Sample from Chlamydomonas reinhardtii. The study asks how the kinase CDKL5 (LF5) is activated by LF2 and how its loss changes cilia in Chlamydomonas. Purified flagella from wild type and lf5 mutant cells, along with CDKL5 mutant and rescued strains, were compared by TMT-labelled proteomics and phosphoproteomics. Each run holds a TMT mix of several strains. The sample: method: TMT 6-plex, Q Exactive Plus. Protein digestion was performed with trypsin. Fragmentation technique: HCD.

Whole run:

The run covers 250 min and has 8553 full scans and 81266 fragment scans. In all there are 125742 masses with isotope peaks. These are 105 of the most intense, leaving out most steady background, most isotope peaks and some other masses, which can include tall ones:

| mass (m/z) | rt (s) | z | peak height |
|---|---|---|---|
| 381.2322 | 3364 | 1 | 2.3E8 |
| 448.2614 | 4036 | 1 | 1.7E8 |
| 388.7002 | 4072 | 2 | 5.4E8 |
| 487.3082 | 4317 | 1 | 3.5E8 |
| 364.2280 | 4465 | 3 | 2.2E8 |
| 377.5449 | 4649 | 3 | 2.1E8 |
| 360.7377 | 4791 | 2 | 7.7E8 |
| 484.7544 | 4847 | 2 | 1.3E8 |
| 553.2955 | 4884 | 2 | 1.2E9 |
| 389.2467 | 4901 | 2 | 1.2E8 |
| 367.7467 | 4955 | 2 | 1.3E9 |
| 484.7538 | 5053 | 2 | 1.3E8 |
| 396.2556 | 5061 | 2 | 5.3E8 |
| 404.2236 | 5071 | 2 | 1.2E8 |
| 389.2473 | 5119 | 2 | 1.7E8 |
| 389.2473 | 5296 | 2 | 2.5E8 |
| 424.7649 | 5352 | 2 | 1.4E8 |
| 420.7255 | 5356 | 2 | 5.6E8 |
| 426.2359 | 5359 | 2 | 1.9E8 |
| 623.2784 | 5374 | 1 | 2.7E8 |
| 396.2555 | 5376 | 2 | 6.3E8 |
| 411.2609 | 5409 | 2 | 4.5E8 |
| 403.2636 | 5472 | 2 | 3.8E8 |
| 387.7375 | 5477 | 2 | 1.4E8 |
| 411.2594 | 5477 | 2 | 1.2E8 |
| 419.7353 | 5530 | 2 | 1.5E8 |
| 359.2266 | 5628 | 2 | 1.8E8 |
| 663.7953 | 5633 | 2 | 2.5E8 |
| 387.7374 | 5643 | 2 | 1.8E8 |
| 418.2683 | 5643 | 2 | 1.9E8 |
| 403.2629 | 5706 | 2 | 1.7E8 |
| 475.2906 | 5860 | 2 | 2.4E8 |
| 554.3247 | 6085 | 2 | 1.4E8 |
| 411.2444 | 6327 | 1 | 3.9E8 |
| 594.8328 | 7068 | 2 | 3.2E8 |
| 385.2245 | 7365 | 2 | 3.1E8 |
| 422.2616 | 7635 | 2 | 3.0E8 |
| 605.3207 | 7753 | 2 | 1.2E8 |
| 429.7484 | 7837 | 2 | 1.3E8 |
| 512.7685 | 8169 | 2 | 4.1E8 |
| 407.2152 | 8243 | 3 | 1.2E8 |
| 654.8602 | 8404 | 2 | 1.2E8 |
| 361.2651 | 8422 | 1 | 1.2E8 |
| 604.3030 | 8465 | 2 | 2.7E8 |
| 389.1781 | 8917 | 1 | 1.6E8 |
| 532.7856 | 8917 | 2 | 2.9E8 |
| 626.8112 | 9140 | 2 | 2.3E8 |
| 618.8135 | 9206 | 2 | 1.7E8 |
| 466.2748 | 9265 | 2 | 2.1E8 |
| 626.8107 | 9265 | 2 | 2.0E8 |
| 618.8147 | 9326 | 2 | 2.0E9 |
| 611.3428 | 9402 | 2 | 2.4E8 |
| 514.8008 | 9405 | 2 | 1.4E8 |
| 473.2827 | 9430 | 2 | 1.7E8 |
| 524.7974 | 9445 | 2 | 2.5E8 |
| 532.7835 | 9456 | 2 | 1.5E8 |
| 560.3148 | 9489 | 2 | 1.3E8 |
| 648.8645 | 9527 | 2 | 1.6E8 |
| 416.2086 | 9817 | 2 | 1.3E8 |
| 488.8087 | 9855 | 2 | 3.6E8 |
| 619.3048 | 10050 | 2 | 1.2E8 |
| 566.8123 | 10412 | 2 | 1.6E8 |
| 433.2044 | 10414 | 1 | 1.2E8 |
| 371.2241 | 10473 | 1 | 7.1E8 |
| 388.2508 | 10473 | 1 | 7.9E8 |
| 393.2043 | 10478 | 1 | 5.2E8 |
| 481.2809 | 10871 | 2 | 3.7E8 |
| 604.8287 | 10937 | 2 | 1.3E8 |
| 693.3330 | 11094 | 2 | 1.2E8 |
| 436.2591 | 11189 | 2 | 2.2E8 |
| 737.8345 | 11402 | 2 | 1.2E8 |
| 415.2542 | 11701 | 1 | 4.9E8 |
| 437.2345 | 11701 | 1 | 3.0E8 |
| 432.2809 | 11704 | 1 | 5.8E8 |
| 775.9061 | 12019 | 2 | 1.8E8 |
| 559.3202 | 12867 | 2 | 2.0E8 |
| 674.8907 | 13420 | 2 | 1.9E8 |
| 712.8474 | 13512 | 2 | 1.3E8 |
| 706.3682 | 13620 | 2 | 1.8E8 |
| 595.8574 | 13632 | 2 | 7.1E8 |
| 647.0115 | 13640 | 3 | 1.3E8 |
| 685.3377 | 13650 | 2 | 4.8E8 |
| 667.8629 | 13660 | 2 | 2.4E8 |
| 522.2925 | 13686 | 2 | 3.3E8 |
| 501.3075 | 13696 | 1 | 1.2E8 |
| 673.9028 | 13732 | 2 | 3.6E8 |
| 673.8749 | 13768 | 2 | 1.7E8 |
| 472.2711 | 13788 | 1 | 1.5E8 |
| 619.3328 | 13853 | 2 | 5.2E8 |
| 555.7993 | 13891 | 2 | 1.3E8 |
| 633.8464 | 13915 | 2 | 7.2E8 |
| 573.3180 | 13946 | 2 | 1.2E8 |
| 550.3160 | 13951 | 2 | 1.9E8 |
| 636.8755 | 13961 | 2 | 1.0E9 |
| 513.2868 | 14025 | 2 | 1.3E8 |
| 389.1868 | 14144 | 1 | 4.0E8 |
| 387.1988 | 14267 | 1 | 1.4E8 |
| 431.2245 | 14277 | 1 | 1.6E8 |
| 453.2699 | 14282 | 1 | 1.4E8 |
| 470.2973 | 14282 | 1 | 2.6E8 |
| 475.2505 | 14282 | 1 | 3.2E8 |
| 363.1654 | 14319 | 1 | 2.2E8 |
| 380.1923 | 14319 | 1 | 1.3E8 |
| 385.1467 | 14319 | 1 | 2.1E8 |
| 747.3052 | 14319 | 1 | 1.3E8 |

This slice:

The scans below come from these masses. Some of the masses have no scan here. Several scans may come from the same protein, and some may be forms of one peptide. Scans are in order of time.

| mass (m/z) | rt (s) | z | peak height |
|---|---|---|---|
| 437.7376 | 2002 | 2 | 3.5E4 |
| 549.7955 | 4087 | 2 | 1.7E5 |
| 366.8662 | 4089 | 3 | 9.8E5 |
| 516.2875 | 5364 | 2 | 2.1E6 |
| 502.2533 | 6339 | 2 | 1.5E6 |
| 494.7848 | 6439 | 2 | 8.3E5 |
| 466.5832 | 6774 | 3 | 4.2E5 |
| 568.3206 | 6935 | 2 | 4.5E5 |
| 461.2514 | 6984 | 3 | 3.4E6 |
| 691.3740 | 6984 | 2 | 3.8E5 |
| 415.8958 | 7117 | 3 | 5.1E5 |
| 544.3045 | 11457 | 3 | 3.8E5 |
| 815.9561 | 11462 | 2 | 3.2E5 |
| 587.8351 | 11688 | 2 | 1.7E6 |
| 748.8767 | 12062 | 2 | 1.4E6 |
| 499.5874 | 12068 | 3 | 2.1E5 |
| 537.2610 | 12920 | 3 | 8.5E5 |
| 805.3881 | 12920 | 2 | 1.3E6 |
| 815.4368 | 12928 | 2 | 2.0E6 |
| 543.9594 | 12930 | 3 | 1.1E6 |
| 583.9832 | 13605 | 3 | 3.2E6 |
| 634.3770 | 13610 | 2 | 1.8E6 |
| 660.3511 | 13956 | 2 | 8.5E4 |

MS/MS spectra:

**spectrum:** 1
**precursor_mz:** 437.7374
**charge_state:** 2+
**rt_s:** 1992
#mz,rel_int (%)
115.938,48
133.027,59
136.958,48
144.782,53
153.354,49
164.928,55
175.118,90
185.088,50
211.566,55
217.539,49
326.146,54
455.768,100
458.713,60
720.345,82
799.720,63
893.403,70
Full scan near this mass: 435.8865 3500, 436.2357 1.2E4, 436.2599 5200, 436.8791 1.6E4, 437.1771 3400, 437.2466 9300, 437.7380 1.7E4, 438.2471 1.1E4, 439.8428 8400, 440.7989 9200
What each peak is: no assignments
Interpretation: no reliable match

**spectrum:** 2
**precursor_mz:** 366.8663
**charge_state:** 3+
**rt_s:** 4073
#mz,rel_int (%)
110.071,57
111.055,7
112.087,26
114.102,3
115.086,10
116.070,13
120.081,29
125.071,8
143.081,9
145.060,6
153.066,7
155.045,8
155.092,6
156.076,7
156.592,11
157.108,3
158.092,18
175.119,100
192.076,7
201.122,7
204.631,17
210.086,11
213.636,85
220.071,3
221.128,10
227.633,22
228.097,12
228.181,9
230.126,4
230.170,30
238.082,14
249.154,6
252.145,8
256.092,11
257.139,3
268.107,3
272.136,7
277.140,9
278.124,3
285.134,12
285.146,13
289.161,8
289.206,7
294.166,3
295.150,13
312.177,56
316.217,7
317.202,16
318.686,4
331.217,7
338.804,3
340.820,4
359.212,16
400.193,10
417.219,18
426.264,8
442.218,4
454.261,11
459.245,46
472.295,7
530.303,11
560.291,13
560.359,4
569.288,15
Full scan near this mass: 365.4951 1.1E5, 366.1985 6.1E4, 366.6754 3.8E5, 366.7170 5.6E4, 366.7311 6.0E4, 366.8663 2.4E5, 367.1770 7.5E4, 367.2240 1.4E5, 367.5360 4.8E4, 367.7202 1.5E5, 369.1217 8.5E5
What each peak is: imm(H) at 110.071; imm(R-NH3) at 112.087; y1-H2O at 157.108; y1-NH3 at 158.092; y1 at 175.119; b2 2+ at 227.633; whole tag at 230.170; y4-NH3 2+ at 257.139; y2-NH3 at 272.136; b3 2+ at 285.146; y2 at 289.161; a1 at 289.206; b1 at 317.202; y3-NH3 at 400.193; y3 at 417.219; a2 at 426.264; b2 at 454.261; y4 at 530.303; b3 at 569.288
Interpretation: [+229.1629]-SHDLQNR - 0.85

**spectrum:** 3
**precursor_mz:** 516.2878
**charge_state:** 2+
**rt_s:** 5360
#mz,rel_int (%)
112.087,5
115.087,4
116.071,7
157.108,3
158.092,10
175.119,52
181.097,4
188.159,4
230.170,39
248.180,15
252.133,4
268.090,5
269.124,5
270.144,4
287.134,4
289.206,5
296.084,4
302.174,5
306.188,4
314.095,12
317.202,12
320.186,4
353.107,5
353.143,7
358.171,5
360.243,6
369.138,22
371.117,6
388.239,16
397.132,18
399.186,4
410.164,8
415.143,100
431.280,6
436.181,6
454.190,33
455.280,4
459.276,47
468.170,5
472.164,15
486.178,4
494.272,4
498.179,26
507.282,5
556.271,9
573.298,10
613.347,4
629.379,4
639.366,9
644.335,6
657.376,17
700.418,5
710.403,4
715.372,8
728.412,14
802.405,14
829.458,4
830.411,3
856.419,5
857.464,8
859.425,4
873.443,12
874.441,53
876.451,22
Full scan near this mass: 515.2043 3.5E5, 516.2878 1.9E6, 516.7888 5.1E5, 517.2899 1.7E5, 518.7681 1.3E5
What each peak is: imm(R-NH3) at 112.087; y1-H2O at 157.108; y1-NH3 at 158.092; y1 at 175.119; whole tag at 230.170; int. APT-H2O at 252.133; int. APT at 270.144; y2-NH3 at 287.134; a1 at 289.206; b1 at 317.202; y3-NH3 at 358.171; a2 at 360.243; b2 at 388.239; int. PTAE at 399.186; a3 at 431.280; b3 at 459.276; prec-H2O 2+ at 507.282; y5-NH3 at 556.271; y5 at 573.298; a5 at 629.379; b5-H2O at 639.366; y6 at 644.335; b5 at 657.376; a6 at 700.418; b6-H2O at 710.403; y7 at 715.372; b6 at 728.412
Interpretation: [+229.1629]-SAAPTAER - 0.99

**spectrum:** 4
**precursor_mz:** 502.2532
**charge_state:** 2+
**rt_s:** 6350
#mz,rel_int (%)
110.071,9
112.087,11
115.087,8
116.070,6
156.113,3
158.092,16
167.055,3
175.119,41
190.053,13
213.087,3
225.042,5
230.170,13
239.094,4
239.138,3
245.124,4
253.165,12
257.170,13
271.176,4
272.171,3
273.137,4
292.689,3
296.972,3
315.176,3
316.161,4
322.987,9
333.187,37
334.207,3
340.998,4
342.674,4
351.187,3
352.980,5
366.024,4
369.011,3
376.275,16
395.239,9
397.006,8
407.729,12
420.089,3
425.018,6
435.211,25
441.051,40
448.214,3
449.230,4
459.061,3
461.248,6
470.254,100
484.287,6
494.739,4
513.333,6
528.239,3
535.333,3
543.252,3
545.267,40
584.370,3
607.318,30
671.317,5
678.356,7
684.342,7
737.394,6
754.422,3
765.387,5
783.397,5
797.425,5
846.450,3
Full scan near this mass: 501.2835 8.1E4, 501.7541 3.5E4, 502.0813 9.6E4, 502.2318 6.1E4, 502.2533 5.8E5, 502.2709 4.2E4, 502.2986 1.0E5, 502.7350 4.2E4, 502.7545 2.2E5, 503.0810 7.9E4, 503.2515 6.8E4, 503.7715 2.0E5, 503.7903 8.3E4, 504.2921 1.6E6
What each peak is: imm(R-NH3) at 112.087; y1-NH3 at 158.092; y1 at 175.119; b1 at 190.053; b2-CH4SO at 239.138; y2-NH3 at 245.124; y5 2+ at 273.137; y3-H2O at 315.176; y3-NH3 at 316.161; y3 at 333.187; y6-NH3 2+ at 342.674; y6 2+ at 351.187; b3-CH4SO at 395.239; y7 2+ at 407.729; y4 at 448.214; prec-CH4SO 2+ at 470.254; y5-NH3 at 528.239; y5 at 545.267; b5-CH4SO at 607.318; b5 at 671.317; b6-CH4SO at 678.356; y6-NH3 at 684.342; b7-CH4SO at 765.387; y7-NH3 at 797.425
Interpretation: [+42.0106]-M[+15.9949]LRPDASR - 0.95

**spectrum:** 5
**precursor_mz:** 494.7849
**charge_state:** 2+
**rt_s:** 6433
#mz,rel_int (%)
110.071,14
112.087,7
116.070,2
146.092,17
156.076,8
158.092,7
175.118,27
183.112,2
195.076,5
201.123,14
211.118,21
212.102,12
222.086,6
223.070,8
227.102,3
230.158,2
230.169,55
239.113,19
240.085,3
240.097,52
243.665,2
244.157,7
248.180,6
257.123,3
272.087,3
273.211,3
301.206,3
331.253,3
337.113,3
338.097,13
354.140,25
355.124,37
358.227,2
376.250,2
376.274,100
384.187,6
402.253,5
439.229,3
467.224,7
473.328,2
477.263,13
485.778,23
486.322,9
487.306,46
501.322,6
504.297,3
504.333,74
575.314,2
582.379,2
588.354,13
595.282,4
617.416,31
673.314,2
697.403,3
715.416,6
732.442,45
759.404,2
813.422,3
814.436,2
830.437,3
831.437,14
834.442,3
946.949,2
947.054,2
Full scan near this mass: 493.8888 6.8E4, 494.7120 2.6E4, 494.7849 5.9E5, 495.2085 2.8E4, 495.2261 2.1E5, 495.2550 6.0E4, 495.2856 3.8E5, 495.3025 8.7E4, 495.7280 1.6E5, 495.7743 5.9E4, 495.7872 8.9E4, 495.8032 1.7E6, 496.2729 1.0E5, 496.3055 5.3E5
What each peak is: imm(R-NH3) at 112.087; y1-NH3 at 158.092; y1 at 175.118; whole tag at 230.169; a1 at 273.211; b1 at 301.206; y3-NH3 at 384.187; b2 at 402.253; a3 at 473.328; prec-H2O 2+ at 485.778; b3 at 501.322; b4 at 588.354
Interpretation: [+229.1629]-ATVSPER - 0.40

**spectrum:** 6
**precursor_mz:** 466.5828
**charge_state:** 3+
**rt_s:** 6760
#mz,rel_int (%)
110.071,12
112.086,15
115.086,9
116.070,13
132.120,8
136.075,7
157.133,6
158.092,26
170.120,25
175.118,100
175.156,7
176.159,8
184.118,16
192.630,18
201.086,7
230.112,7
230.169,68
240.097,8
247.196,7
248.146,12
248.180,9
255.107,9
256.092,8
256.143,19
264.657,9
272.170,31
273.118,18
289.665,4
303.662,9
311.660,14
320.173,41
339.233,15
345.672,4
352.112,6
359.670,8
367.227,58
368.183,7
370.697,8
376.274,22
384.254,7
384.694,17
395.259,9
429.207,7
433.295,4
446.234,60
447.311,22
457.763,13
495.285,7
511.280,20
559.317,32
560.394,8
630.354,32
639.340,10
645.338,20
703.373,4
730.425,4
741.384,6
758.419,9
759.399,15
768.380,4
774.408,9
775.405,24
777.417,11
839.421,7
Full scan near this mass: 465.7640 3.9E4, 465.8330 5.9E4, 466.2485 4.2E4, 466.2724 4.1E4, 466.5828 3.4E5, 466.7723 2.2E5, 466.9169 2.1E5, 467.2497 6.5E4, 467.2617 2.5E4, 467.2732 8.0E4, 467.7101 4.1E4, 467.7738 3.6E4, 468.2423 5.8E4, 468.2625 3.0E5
What each peak is: no assignments
Interpretation: no reliable match

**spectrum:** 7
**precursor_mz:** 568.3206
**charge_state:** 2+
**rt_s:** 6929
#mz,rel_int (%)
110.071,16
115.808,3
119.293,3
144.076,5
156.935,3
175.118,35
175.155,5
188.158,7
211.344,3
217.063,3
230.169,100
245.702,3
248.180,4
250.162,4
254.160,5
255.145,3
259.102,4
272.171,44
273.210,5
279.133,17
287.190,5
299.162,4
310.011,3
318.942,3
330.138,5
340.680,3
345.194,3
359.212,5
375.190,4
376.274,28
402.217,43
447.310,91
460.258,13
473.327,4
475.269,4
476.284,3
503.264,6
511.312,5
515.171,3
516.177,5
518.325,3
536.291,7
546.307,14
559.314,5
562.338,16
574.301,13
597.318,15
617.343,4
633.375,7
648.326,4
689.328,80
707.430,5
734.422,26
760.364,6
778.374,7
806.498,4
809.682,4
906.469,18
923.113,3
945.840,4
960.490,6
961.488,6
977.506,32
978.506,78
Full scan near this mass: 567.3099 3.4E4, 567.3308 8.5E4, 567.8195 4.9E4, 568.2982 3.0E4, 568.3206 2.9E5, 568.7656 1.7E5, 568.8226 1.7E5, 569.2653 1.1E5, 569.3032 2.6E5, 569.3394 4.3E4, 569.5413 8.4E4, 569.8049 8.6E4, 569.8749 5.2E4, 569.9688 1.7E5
What each peak is: whole tag at 230.169; b1 at 287.190; y1 at 376.274; b2 at 402.217; y2 at 447.310; a3 at 475.269; b3 at 503.264; a4 at 546.307; prec-H2O 2+ at 559.314; y3 at 562.338; b4 at 574.301; y4 at 633.375; b5 at 689.328; y5 at 734.422; b6 at 760.364
Interpretation: [+229.1629]-GDTADAK[+229.1629] - 0.99

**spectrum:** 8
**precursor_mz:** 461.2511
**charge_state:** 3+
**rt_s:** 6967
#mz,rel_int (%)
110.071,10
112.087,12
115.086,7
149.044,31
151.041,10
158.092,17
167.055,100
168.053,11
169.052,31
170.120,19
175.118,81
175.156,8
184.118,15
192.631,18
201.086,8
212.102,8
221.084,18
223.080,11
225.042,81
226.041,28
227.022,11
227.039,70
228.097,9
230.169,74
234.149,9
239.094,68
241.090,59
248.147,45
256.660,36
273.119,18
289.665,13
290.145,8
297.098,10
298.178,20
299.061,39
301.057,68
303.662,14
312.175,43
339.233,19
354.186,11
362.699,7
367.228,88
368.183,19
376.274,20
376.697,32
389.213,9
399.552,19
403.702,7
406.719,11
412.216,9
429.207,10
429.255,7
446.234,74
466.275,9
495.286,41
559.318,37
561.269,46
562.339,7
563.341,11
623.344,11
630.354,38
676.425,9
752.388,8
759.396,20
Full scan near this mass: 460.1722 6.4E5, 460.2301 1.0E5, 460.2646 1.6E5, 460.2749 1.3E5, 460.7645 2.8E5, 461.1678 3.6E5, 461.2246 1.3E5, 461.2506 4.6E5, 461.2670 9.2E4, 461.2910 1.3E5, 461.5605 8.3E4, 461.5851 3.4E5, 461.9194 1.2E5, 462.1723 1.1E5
What each peak is: imm(H) at 110.071; imm(R-NH3) at 112.087; y1-NH3 at 158.092; y1 at 175.118; b1 2+ at 184.118; whole tag at 230.169; b2 2+ at 248.147; y2-NH3 at 273.119; y2 at 290.145; b3-NH3 2+ at 303.662; b3 2+ at 312.175; a1 at 339.233; b1 at 367.228; b4-NH3 2+ at 368.183; b4 2+ at 376.697; y3 at 389.213; b5-NH3 2+ at 403.702; b5 2+ at 412.216; y4-NH3 at 429.207; y4 at 446.234; b2 at 495.286; y5 at 559.318; b3 at 623.344; y6 at 630.354; b4 at 752.388; y7 at 759.396
Interpretation: [+229.1629]-HQQEALGVDR - 0.99

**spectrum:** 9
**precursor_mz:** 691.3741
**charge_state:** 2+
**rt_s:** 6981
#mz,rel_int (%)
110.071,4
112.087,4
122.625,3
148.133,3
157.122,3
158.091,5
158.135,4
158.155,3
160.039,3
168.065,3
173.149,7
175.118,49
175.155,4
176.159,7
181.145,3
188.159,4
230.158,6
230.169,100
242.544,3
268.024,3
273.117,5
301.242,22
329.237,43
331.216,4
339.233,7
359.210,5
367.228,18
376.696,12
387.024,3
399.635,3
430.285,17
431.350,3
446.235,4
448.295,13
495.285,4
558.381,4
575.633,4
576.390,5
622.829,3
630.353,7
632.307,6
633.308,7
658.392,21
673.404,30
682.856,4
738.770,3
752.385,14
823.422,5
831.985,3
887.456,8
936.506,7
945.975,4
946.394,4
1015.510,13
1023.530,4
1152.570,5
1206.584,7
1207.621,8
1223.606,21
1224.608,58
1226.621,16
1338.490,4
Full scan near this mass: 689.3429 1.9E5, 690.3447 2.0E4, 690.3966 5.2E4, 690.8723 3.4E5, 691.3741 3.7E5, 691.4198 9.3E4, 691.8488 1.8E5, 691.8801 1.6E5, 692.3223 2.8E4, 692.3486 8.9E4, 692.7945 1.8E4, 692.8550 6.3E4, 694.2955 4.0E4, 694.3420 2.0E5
Same neutral mass as scan 8, at another charge and at about the same time. The peaks in common include that scan's b1, b2, b4, y1, y4 and y6.
What each peak is: imm(H) at 110.071; imm(R-NH3) at 112.087; y1-NH3 at 158.091; y1 at 175.118; whole tag at 230.169; y2-NH3 at 273.117; a1 at 339.233; b1 at 367.228; y4 at 446.235; b2 at 495.285; y6 at 630.353; prec-NH3 2+ at 682.856; b4 at 752.385; b5 at 823.422; y8 at 887.456; b6 at 936.506; y9 at 1015.510; b9 at 1207.621
Interpretation: [+229.1629]-HQQEALGVDR - 0.99

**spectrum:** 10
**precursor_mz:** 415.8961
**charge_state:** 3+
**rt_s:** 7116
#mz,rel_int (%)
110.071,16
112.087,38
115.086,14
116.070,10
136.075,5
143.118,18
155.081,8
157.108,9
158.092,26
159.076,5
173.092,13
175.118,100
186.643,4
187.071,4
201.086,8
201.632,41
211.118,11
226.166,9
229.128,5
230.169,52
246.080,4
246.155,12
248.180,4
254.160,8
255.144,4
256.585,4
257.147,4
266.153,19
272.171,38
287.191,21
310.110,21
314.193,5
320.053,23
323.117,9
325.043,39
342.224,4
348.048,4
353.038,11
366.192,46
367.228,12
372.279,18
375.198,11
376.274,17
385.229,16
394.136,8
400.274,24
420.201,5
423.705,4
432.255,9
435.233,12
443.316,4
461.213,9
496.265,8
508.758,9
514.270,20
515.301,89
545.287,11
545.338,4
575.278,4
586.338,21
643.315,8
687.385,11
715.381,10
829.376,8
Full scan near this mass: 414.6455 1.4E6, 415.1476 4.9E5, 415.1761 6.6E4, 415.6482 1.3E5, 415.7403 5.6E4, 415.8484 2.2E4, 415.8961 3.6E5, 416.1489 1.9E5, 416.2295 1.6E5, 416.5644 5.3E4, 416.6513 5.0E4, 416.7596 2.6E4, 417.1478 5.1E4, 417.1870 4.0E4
What each peak is: imm(R-NH3) at 112.087; y1-H2O at 157.108; y1-NH3 at 158.092; int. DA-CO at 159.076; int. AE-CO at 173.092; y1 at 175.118; int. DA at 187.071; int. AE at 201.086; y3 2+ at 201.632; whole tag at 230.169; y4-H2O 2+ at 257.147; y4 2+ at 266.153; b1 at 287.191; y2-NH3 at 314.193; y6 2+ at 366.192; a2 at 372.279; y3-NH3 at 385.229; b2 at 400.274; y7 2+ at 423.705; y4-NH3 at 514.270; b3 at 515.301; b4 at 586.338; y5-NH3 at 643.315; a5 at 687.385; b5 at 715.381; y7-NH3 at 829.376
Interpretation: [+229.1629]-GIDAEEARR - 0.95

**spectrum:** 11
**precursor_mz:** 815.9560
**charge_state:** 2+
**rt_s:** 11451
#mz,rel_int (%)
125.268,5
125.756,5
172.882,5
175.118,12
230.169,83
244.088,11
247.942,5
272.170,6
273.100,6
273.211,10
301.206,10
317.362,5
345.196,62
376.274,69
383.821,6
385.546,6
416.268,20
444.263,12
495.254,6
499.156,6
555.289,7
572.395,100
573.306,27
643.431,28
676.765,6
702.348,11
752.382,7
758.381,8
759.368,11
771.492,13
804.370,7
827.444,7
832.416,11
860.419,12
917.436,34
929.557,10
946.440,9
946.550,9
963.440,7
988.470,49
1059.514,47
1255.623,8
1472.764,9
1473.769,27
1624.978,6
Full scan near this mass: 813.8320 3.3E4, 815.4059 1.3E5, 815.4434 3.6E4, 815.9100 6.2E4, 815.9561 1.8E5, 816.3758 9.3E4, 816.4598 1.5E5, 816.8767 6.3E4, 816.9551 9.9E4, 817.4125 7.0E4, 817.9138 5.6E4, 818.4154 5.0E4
What each peak is: whole tag at 230.169; b1 at 345.196; y1 at 376.274; a2 at 416.268; b2 at 444.263; y3 at 572.395; b3 at 573.306; y4 at 643.431; b4 at 702.348; b5 at 759.368; y6 at 771.492; a6 at 832.416; b6 at 860.419; b7 at 917.436; y8 at 929.557; b8 at 988.470; b9 at 1059.514; b11 at 1255.623
Interpretation: [+229.1629]-DVEEGTGAAPVK[+229.1629] - 0.99

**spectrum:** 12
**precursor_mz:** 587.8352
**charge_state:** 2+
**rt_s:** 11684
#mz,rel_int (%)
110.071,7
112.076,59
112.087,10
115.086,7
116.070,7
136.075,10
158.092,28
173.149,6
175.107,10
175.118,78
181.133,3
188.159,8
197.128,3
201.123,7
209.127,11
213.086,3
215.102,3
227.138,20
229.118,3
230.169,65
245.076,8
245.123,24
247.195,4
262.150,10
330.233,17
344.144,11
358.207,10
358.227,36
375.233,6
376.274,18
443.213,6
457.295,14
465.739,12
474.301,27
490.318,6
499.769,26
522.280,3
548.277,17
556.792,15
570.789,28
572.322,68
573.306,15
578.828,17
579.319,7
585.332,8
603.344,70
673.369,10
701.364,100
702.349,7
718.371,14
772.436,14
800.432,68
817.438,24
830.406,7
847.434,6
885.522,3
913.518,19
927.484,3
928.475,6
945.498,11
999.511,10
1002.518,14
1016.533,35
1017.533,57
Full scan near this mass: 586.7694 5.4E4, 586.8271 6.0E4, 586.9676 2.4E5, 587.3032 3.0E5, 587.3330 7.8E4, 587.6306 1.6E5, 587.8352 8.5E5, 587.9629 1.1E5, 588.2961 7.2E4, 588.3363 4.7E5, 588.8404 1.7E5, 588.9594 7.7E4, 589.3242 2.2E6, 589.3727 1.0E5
What each peak is: imm(R-NH3) at 112.087; y1-NH3 at 158.092; y1 at 175.118; int. LS at 201.123; int. VD at 215.102; int. EV at 229.118; whole tag at 230.169; int. DE at 245.076; y2-NH3 at 245.123; y2 at 262.150; a1 at 330.233; int. VDE at 344.144; y3-NH3 at 358.207; b1 at 358.227; y3 at 375.233; int. VDEV at 443.213; b2 at 457.295; y4 at 474.301; b3 at 572.322; prec-H2O 2+ at 578.828; prec-NH3 2+ at 579.319; y5-H2O at 585.332; y5 at 603.344; a4 at 673.369; b4 at 701.364; y6 at 718.371; a5 at 772.436; b5 at 800.432; y7 at 817.438; a6 at 885.522; b6 at 913.518
Interpretation: [+229.1629]-QVDEVLSR - 0.99

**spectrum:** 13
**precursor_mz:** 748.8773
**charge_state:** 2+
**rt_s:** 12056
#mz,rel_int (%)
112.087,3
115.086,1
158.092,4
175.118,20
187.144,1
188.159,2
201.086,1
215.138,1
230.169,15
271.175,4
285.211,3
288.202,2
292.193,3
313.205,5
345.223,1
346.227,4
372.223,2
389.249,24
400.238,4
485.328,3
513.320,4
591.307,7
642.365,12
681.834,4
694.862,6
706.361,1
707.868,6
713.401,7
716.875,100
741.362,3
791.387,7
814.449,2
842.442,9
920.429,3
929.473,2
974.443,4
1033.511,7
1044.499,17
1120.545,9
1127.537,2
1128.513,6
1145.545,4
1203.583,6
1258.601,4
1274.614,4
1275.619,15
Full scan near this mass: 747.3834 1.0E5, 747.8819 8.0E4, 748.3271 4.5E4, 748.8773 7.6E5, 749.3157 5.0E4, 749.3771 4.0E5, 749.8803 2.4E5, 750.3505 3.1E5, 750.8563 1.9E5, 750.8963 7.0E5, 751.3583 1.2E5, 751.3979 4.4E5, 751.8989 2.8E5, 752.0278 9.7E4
What each peak is: imm(R-NH3) at 112.087; y1-NH3 at 158.092; y1 at 175.118; whole tag at 230.169; y2-NH3 at 271.175; y2 at 288.202; y3-NH3 at 372.223; y3 at 389.249; b2-CH4SO at 400.238; b3-CH4SO at 513.320; y5 at 591.307; b4-CH4SO at 642.365; b4 at 706.361; b5-CH4SO at 713.401; prec-CH4SO 2+ at 716.875; y7 at 791.387; b6-CH4SO at 842.442; y8 at 920.429; b7-CH4SO at 929.473; y9 at 1033.511; b8-CH4SO at 1044.499; y10 at 1120.545; b9-CH4SO at 1145.545
Interpretation: [+229.1629]-M[+15.9949]SLEAESDTLR - 0.99

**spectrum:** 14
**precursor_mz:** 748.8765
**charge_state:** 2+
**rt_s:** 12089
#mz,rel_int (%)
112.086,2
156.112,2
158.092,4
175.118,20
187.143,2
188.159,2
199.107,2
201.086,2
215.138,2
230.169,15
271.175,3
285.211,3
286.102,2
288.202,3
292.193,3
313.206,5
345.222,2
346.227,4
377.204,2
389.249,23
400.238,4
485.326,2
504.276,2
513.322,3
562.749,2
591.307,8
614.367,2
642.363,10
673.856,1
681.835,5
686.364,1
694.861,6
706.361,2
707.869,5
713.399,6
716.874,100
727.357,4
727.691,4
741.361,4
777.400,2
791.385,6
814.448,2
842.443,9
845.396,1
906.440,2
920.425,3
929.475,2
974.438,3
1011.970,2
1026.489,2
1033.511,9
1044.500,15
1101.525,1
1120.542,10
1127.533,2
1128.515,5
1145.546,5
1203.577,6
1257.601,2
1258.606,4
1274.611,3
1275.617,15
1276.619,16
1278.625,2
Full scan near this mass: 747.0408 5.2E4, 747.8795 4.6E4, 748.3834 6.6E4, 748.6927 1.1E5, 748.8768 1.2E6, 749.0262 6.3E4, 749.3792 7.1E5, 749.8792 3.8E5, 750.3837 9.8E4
Same precursor as scan 13. The peaks in common include that scan's y1, y2, y3, y5, y7, y8, y9 and y10.
What each peak is: imm(R-NH3) at 112.086; y1-NH3 at 158.092; y1 at 175.118; whole tag at 230.169; y2-NH3 at 271.175; y2 at 288.202; b1 at 377.204; y3 at 389.249; b2-CH4SO at 400.238; y4 at 504.276; b3-CH4SO at 513.322; y5 at 591.307; b4-CH4SO at 642.363; b4 at 706.361; b5-CH4SO at 713.399; prec-CH4SO 2+ at 716.874; b5 at 777.400; y7 at 791.385; b6-CH4SO at 842.443; b6 at 906.440; y8 at 920.425; b7-CH4SO at 929.475; y9 at 1033.511; b8-CH4SO at 1044.500; y10 at 1120.542; b9-CH4SO at 1145.546
Interpretation: [+229.1629]-M[+15.9949]SLEAESDTLR - 0.99

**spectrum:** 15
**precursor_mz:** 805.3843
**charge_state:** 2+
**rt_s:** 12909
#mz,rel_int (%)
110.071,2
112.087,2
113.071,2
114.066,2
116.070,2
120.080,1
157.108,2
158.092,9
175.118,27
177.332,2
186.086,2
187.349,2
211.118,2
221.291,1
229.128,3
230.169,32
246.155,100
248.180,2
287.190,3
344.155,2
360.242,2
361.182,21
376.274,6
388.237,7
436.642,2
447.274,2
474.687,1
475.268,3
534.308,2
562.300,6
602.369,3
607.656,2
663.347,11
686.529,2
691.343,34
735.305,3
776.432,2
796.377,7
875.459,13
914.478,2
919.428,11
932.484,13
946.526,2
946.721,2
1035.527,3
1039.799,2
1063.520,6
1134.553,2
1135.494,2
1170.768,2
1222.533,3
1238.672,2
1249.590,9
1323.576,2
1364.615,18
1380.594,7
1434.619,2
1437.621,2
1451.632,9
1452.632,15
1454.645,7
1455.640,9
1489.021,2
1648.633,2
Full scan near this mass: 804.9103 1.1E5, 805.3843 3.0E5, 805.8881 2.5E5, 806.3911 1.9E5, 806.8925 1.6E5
What each peak is: imm(R-NH3) at 112.087; y1-H2O at 157.108; y1-NH3 at 158.092; y1 at 175.118; y2-NH3 at 229.128; whole tag at 230.169; y2 at 246.155; b1 at 287.190; y3-NH3 at 344.155; a2 at 360.242; y3 at 361.182; b2 at 388.237; a3 at 447.274; b3 at 475.268; a4 at 534.308; b4 at 562.300; a5 at 663.347; b5 at 691.343; y7 at 735.305; prec-H2O 2+ at 796.377; b7 at 875.459; b8-H2O at 914.478; y9 at 919.428; b8 at 932.484; a9 at 1035.527; b9 at 1063.520; b10 at 1134.553; y11 at 1135.494; y12 at 1222.533; b11 at 1249.590; y13 at 1323.576; b12 at 1364.615
Interpretation: [+229.1629]-GTSSELAGMADDAR - 0.99

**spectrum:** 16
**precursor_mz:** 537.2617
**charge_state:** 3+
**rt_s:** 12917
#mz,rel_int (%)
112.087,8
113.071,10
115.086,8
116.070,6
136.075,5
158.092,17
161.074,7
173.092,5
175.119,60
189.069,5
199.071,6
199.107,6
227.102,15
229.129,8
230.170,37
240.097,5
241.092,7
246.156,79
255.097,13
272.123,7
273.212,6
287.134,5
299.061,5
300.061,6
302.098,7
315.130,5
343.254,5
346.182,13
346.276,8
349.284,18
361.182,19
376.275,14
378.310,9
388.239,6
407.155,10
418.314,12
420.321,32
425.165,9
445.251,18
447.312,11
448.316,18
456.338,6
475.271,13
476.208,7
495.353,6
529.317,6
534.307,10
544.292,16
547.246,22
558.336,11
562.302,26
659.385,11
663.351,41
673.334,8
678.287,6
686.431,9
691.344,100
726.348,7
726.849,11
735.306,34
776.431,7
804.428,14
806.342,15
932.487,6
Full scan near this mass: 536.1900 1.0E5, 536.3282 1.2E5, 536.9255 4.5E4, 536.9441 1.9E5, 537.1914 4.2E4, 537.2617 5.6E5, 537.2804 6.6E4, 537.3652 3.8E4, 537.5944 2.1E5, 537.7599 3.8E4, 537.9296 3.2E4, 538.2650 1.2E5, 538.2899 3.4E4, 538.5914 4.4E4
The same neutral mass as scan 15, at another charge and at about the same time. The peaks in common include that scan's b3, b4, b5, b8, y1, y2, y3 and y7.
What each peak is: imm(R-NH3) at 112.087; y1-NH3 at 158.092; int. GM-CO at 161.074; y1 at 175.119; int. GM at 189.069; y2-NH3 at 229.129; whole tag at 230.170; y2 at 246.156; int. ADD at 302.098; y3 at 361.182; b2 at 388.239; b3 at 475.271; y4 at 476.208; a4 at 534.307; b4-H2O at 544.292; y5 at 547.246; b4 at 562.302; a5 at 663.351; b5-H2O at 673.334; y6 at 678.287; b5 at 691.344; y7 at 735.306; a6 at 776.431; b6 at 804.428; y8 at 806.342; b8 at 932.487
Interpretation: [+229.1629]-GTSSELAGMADDAR - 0.99

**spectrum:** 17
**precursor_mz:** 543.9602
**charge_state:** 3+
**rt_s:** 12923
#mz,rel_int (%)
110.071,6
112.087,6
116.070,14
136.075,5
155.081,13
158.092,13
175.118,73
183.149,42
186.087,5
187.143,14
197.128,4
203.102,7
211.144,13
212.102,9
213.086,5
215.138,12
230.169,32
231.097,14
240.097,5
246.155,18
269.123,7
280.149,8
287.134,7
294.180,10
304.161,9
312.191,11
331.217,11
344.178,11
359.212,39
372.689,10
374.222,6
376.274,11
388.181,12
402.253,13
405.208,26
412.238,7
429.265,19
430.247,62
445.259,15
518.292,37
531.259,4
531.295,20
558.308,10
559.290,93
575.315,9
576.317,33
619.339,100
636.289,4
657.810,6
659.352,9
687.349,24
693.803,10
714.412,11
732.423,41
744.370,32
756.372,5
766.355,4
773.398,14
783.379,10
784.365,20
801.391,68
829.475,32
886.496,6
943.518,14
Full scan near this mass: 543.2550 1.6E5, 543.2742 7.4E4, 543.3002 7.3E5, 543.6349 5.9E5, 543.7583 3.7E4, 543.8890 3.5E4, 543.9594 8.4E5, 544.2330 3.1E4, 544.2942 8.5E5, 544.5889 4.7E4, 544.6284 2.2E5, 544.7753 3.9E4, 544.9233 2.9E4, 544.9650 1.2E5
What each peak is: imm(R-NH3) at 112.087; int. GP at 155.081; y1-NH3 at 158.092; y1 at 175.118; int. PL-CO at 183.149; int. QG at 186.087; int. LT-CO at 187.143; int. LT-H2O at 197.128; int. TE-CO at 203.102; int. PL at 211.144; int. GGP at 212.102; int. TE-H2O at 213.086; int. LT at 215.138; whole tag at 230.169; int. TE at 231.097; y2-NH3 at 287.134; int. PLT-H2O at 294.180; y2 at 304.161; int. PLT at 312.191; a1 at 331.217; int. ITE at 344.178; b1 at 359.212; y3-NH3 at 388.181; a2 at 402.253; y3 at 405.208; b2-H2O at 412.238; b2 at 430.247; y4 at 518.292; a3 at 531.295; b3 at 559.290; y5 at 619.339; a4 at 659.352; b4 at 687.349; y6-H2O at 714.412; y6 at 732.423; b5 at 744.370; a6 at 773.398; b6-H2O at 783.379; b6-NH3 at 784.365; b6 at 801.391; y7 at 829.475; y8 at 886.496; y9 at 943.518
Interpretation: [+229.1629]-EAEQGGPLTITER - 0.99

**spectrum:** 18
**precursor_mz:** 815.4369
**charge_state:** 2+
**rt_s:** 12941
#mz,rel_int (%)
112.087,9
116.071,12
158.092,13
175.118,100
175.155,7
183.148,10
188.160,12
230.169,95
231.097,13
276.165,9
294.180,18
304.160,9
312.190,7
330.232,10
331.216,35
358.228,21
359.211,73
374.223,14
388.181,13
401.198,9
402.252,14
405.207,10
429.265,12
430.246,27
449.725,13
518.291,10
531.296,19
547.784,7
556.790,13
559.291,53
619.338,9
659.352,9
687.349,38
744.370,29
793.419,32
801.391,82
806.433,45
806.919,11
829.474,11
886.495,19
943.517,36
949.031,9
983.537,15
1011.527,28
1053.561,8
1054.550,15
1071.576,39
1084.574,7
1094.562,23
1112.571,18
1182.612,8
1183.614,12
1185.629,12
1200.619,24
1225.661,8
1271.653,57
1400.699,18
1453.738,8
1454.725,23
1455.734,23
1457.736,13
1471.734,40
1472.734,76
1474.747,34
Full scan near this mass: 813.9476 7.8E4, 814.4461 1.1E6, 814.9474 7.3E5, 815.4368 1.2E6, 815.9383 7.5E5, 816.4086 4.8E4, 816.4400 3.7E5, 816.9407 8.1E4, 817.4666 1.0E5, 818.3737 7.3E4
The same neutral mass as scan 17, at another charge and at about the same time. Recurring here: that scan's y1, y2, y3, y4, y5, y7, y8 and y9.
What each peak is: imm(R-NH3) at 112.087; y1-NH3 at 158.092; y1 at 175.118; whole tag at 230.169; int. TE at 231.097; int. PLT-H2O at 294.180; y2 at 304.160; int. PLT at 312.190; a1 at 331.216; b1 at 359.211; y3-NH3 at 388.181; a2 at 402.252; y3 at 405.207; b2 at 430.246; y4 at 518.291; a3 at 531.296; b3 at 559.291; y5 at 619.338; a4 at 659.352; b4 at 687.349; b5 at 744.370; b6 at 801.391; prec-H2O 2+ at 806.433; prec-NH3 2+ at 806.919; y7 at 829.474; y8 at 886.495; y9 at 943.517; a8 at 983.537; b8 at 1011.527; y10-H2O at 1053.561; y10-NH3 at 1054.550; y10 at 1071.576; a9 at 1084.574; b9-H2O at 1094.562; b9 at 1112.571; y11-H2O at 1182.612; y11-H2O M+1 at 1183.614; y11 at 1200.619; b10 at 1225.661; y12 at 1271.653
Interpretation: [+229.1629]-EAEQGGPLTITER - 0.99

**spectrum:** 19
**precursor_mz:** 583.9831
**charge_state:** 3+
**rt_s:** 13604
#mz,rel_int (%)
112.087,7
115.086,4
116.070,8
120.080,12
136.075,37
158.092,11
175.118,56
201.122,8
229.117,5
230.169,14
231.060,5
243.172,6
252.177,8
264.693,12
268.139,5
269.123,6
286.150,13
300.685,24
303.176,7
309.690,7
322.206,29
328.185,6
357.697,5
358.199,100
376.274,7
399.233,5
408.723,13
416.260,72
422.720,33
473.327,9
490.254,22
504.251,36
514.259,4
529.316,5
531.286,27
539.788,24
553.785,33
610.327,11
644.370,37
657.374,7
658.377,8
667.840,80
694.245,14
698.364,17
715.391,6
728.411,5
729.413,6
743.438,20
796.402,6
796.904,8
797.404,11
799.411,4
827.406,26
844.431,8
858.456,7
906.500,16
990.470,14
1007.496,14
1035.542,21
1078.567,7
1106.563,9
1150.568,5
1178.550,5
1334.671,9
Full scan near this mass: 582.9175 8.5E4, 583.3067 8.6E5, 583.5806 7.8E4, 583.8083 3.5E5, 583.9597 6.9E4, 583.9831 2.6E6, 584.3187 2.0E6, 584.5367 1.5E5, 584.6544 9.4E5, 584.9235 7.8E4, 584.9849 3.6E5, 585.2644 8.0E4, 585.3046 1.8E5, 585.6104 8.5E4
What each peak is: imm(R-NH3) at 112.087; imm(Y) at 136.075; y1-NH3 at 158.092; y1 at 175.118; int. ID-CO at 201.122; int. ID at 229.117; whole tag at 230.169; int. DD at 231.060; b2 2+ at 243.172; y2-NH3 at 286.150; b3 2+ at 300.685; y2 at 303.176; int. VID at 328.185; b4 2+ at 358.199; y3-NH3 at 399.233; y3 at 416.260; b5 2+ at 422.720; b6 2+ at 504.251; y4-NH3 at 514.259; y4 at 531.286; b7 2+ at 553.785; b8 2+ at 610.327; y5 at 644.370; b9 2+ at 667.840; b4-NH3 at 698.364; b4 at 715.391; y6 at 743.438; b5-NH3 at 827.406; b5 at 844.431; y7 at 906.500; b6-NH3 at 990.470; b6 at 1007.496; y8 at 1035.542; a7 at 1078.567; b7 at 1106.563; y9 at 1150.568; b9 at 1334.671
Interpretation: [+229.1629]-VRDDEYVIDIQR - 0.99

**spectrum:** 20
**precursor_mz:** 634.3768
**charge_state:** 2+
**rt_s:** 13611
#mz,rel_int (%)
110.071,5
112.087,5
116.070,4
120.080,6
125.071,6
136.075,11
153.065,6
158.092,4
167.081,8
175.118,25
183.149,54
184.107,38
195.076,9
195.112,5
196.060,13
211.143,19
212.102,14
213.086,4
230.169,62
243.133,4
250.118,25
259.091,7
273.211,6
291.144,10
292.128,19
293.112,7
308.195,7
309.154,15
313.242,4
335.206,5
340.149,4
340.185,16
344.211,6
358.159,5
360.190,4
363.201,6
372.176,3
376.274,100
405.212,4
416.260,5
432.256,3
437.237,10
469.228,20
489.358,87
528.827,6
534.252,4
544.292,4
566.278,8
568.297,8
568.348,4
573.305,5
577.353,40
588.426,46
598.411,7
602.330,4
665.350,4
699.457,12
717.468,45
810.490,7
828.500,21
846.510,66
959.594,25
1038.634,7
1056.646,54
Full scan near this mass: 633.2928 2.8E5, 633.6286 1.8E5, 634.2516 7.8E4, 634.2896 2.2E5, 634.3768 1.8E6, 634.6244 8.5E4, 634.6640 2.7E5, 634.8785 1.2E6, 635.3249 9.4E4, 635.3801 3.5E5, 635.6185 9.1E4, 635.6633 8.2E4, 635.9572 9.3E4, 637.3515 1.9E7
What each peak is: int. PI-CO at 183.149; a2 at 184.107; b2-NH3 at 195.076; int. PP at 195.112; int. PI at 211.143; b2 at 212.102; whole tag at 230.169; int. IE at 243.133; int. EE at 259.091; b3-H2O at 291.144; b3-NH3 at 292.128; int. PPI at 308.195; b3 at 309.154; int. EEV-H2O at 340.149; int. PIE at 340.185; int. EEV at 358.159; int. IEE at 372.176; y1 at 376.274; b4-NH3 at 405.212; int. PPIE at 437.237; int. PIEE at 469.228; y2 at 489.358; y7 2+ at 528.827; b5-NH3 at 534.252; int. PPIEE at 566.278; int. PIEEV at 568.297; y8-H2O 2+ at 568.348; y8 2+ at 577.353; y3 at 588.426; int. PPIEEV at 665.350; y4-H2O at 699.457; y4 at 717.468; y5-H2O at 828.500; y5 at 846.510; y6 at 959.594; y7-H2O at 1038.634; y7 at 1056.646
Interpretation: NPPIEEVIK[+229.1629] - 0.99

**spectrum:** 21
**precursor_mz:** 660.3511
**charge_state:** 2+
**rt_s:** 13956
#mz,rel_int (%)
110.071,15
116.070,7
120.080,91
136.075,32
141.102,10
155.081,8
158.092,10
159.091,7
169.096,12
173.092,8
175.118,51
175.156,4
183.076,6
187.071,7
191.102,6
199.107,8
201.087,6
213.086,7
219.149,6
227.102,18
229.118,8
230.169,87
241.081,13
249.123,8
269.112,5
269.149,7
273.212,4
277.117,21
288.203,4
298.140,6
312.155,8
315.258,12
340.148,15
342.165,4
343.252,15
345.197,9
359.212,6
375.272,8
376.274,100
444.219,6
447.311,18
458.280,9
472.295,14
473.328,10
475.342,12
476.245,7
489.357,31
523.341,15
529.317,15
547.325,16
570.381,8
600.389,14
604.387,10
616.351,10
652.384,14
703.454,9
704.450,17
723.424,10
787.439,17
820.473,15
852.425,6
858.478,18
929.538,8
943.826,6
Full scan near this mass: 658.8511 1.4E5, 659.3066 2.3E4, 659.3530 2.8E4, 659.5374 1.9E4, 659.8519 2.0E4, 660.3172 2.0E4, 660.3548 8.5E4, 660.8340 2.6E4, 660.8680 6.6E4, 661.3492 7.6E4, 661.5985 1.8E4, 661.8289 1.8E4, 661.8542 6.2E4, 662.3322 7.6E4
What each peak is: no assignments
Interpretation: unidentified

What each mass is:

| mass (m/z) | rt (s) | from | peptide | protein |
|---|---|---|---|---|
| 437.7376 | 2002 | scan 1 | unknown | - |
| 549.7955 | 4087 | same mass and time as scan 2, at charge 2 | [+229.1629]-SHDLQNR | EF-hand domain-containing protein (A0A2K3DZA1) |
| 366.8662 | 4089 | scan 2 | [+229.1629]-SHDLQNR | EF-hand domain-containing protein (A0A2K3DZA1) |
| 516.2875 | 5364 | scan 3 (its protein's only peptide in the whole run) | [+229.1629]-SAAPTAER | mitogen-activated protein kinase kinase kinase (A0A2K3CQT2) (rests on one peptide) |
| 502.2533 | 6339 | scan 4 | [+42.0106]-M[+15.9949]LRPDASR | Importin subunit alpha (A8J9Q1) |
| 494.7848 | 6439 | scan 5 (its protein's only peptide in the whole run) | [+229.1629]-ATVSPER (only a guess) | EF-hand domain-containing protein (A0A2K3CV39), if the peptide is right (rests on one peptide) |
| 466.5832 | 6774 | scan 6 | unknown | - |
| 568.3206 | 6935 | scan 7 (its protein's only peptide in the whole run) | [+229.1629]-GDTADAK[+229.1629] | Charged multivesicular body protein 5 (A0A2K3D047) (rests on one peptide) |
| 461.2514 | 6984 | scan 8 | [+229.1629]-HQQEALGVDR | Uncharacterized protein (A0A2K3D268) |
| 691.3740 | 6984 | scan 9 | [+229.1629]-HQQEALGVDR | Uncharacterized protein (A0A2K3D268) |
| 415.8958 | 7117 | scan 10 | [+229.1629]-GIDAEEARR | Importin subunit alpha (A8J9Q1) |
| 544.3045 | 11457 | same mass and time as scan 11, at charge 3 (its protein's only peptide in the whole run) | [+229.1629]-DVEEGTGAAPVK[+229.1629] | peptidylprolyl isomerase (A0A2K3CVF0) (rests on one peptide) |
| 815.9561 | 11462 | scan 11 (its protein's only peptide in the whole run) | [+229.1629]-DVEEGTGAAPVK[+229.1629] | peptidylprolyl isomerase (A0A2K3CVF0) (rests on one peptide) |
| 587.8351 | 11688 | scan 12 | [+229.1629]-QVDEVLSR | Uncharacterized protein (A0A2K3D268) |
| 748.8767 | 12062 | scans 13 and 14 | [+229.1629]-M[+15.9949]SLEAESDTLR | EF-hand domain-containing protein (A0A2K3DZA1) |
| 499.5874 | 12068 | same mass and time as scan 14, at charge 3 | [+229.1629]-M[+15.9949]SLEAESDTLR | EF-hand domain-containing protein (A0A2K3DZA1) |
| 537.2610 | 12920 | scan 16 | [+229.1629]-GTSSELAGMADDAR | Uncharacterized protein (A0A2K3D268) |
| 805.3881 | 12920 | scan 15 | [+229.1629]-GTSSELAGMADDAR | Uncharacterized protein (A0A2K3D268) |
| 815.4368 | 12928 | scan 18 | [+229.1629]-EAEQGGPLTITER | Uncharacterized protein (A0A2K3D268) |
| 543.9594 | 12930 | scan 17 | [+229.1629]-EAEQGGPLTITER | Uncharacterized protein (A0A2K3D268) |
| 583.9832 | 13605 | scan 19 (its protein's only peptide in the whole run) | [+229.1629]-VRDDEYVIDIQR | non-specific serine/threonine protein kinase (A0A2K3DU06) (rests on one peptide) |
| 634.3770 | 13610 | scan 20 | NPPIEEVIK[+229.1629] | Importin subunit alpha (A8J9Q1) |
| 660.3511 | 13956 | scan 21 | unknown | - |

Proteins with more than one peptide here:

- Scans 2, 13 and 14: 2 peptides of EF-hand domain-containing protein (CHLRE_03g202600v5, A0A2K3DZA1). These scans cover residues 43-53 and 203-209 of its 582 residues.
- Scans 4, 10 and 20: 3 peptides of Importin subunit alpha (CHLRE_04g215850v5, A8J9Q1). These scans cover residues 1-8, 15-23 and 106-114 of its 555 residues.
- Scans 8, 9, 12, 15, 16, 17 and 18: 4 peptides of Uncharacterized protein (CHLRE_12g489250v5, A0A2K3D268). These scans cover residues 19-31, 893-906, 1541-1548 and 1854-1863 of its 1924 residues.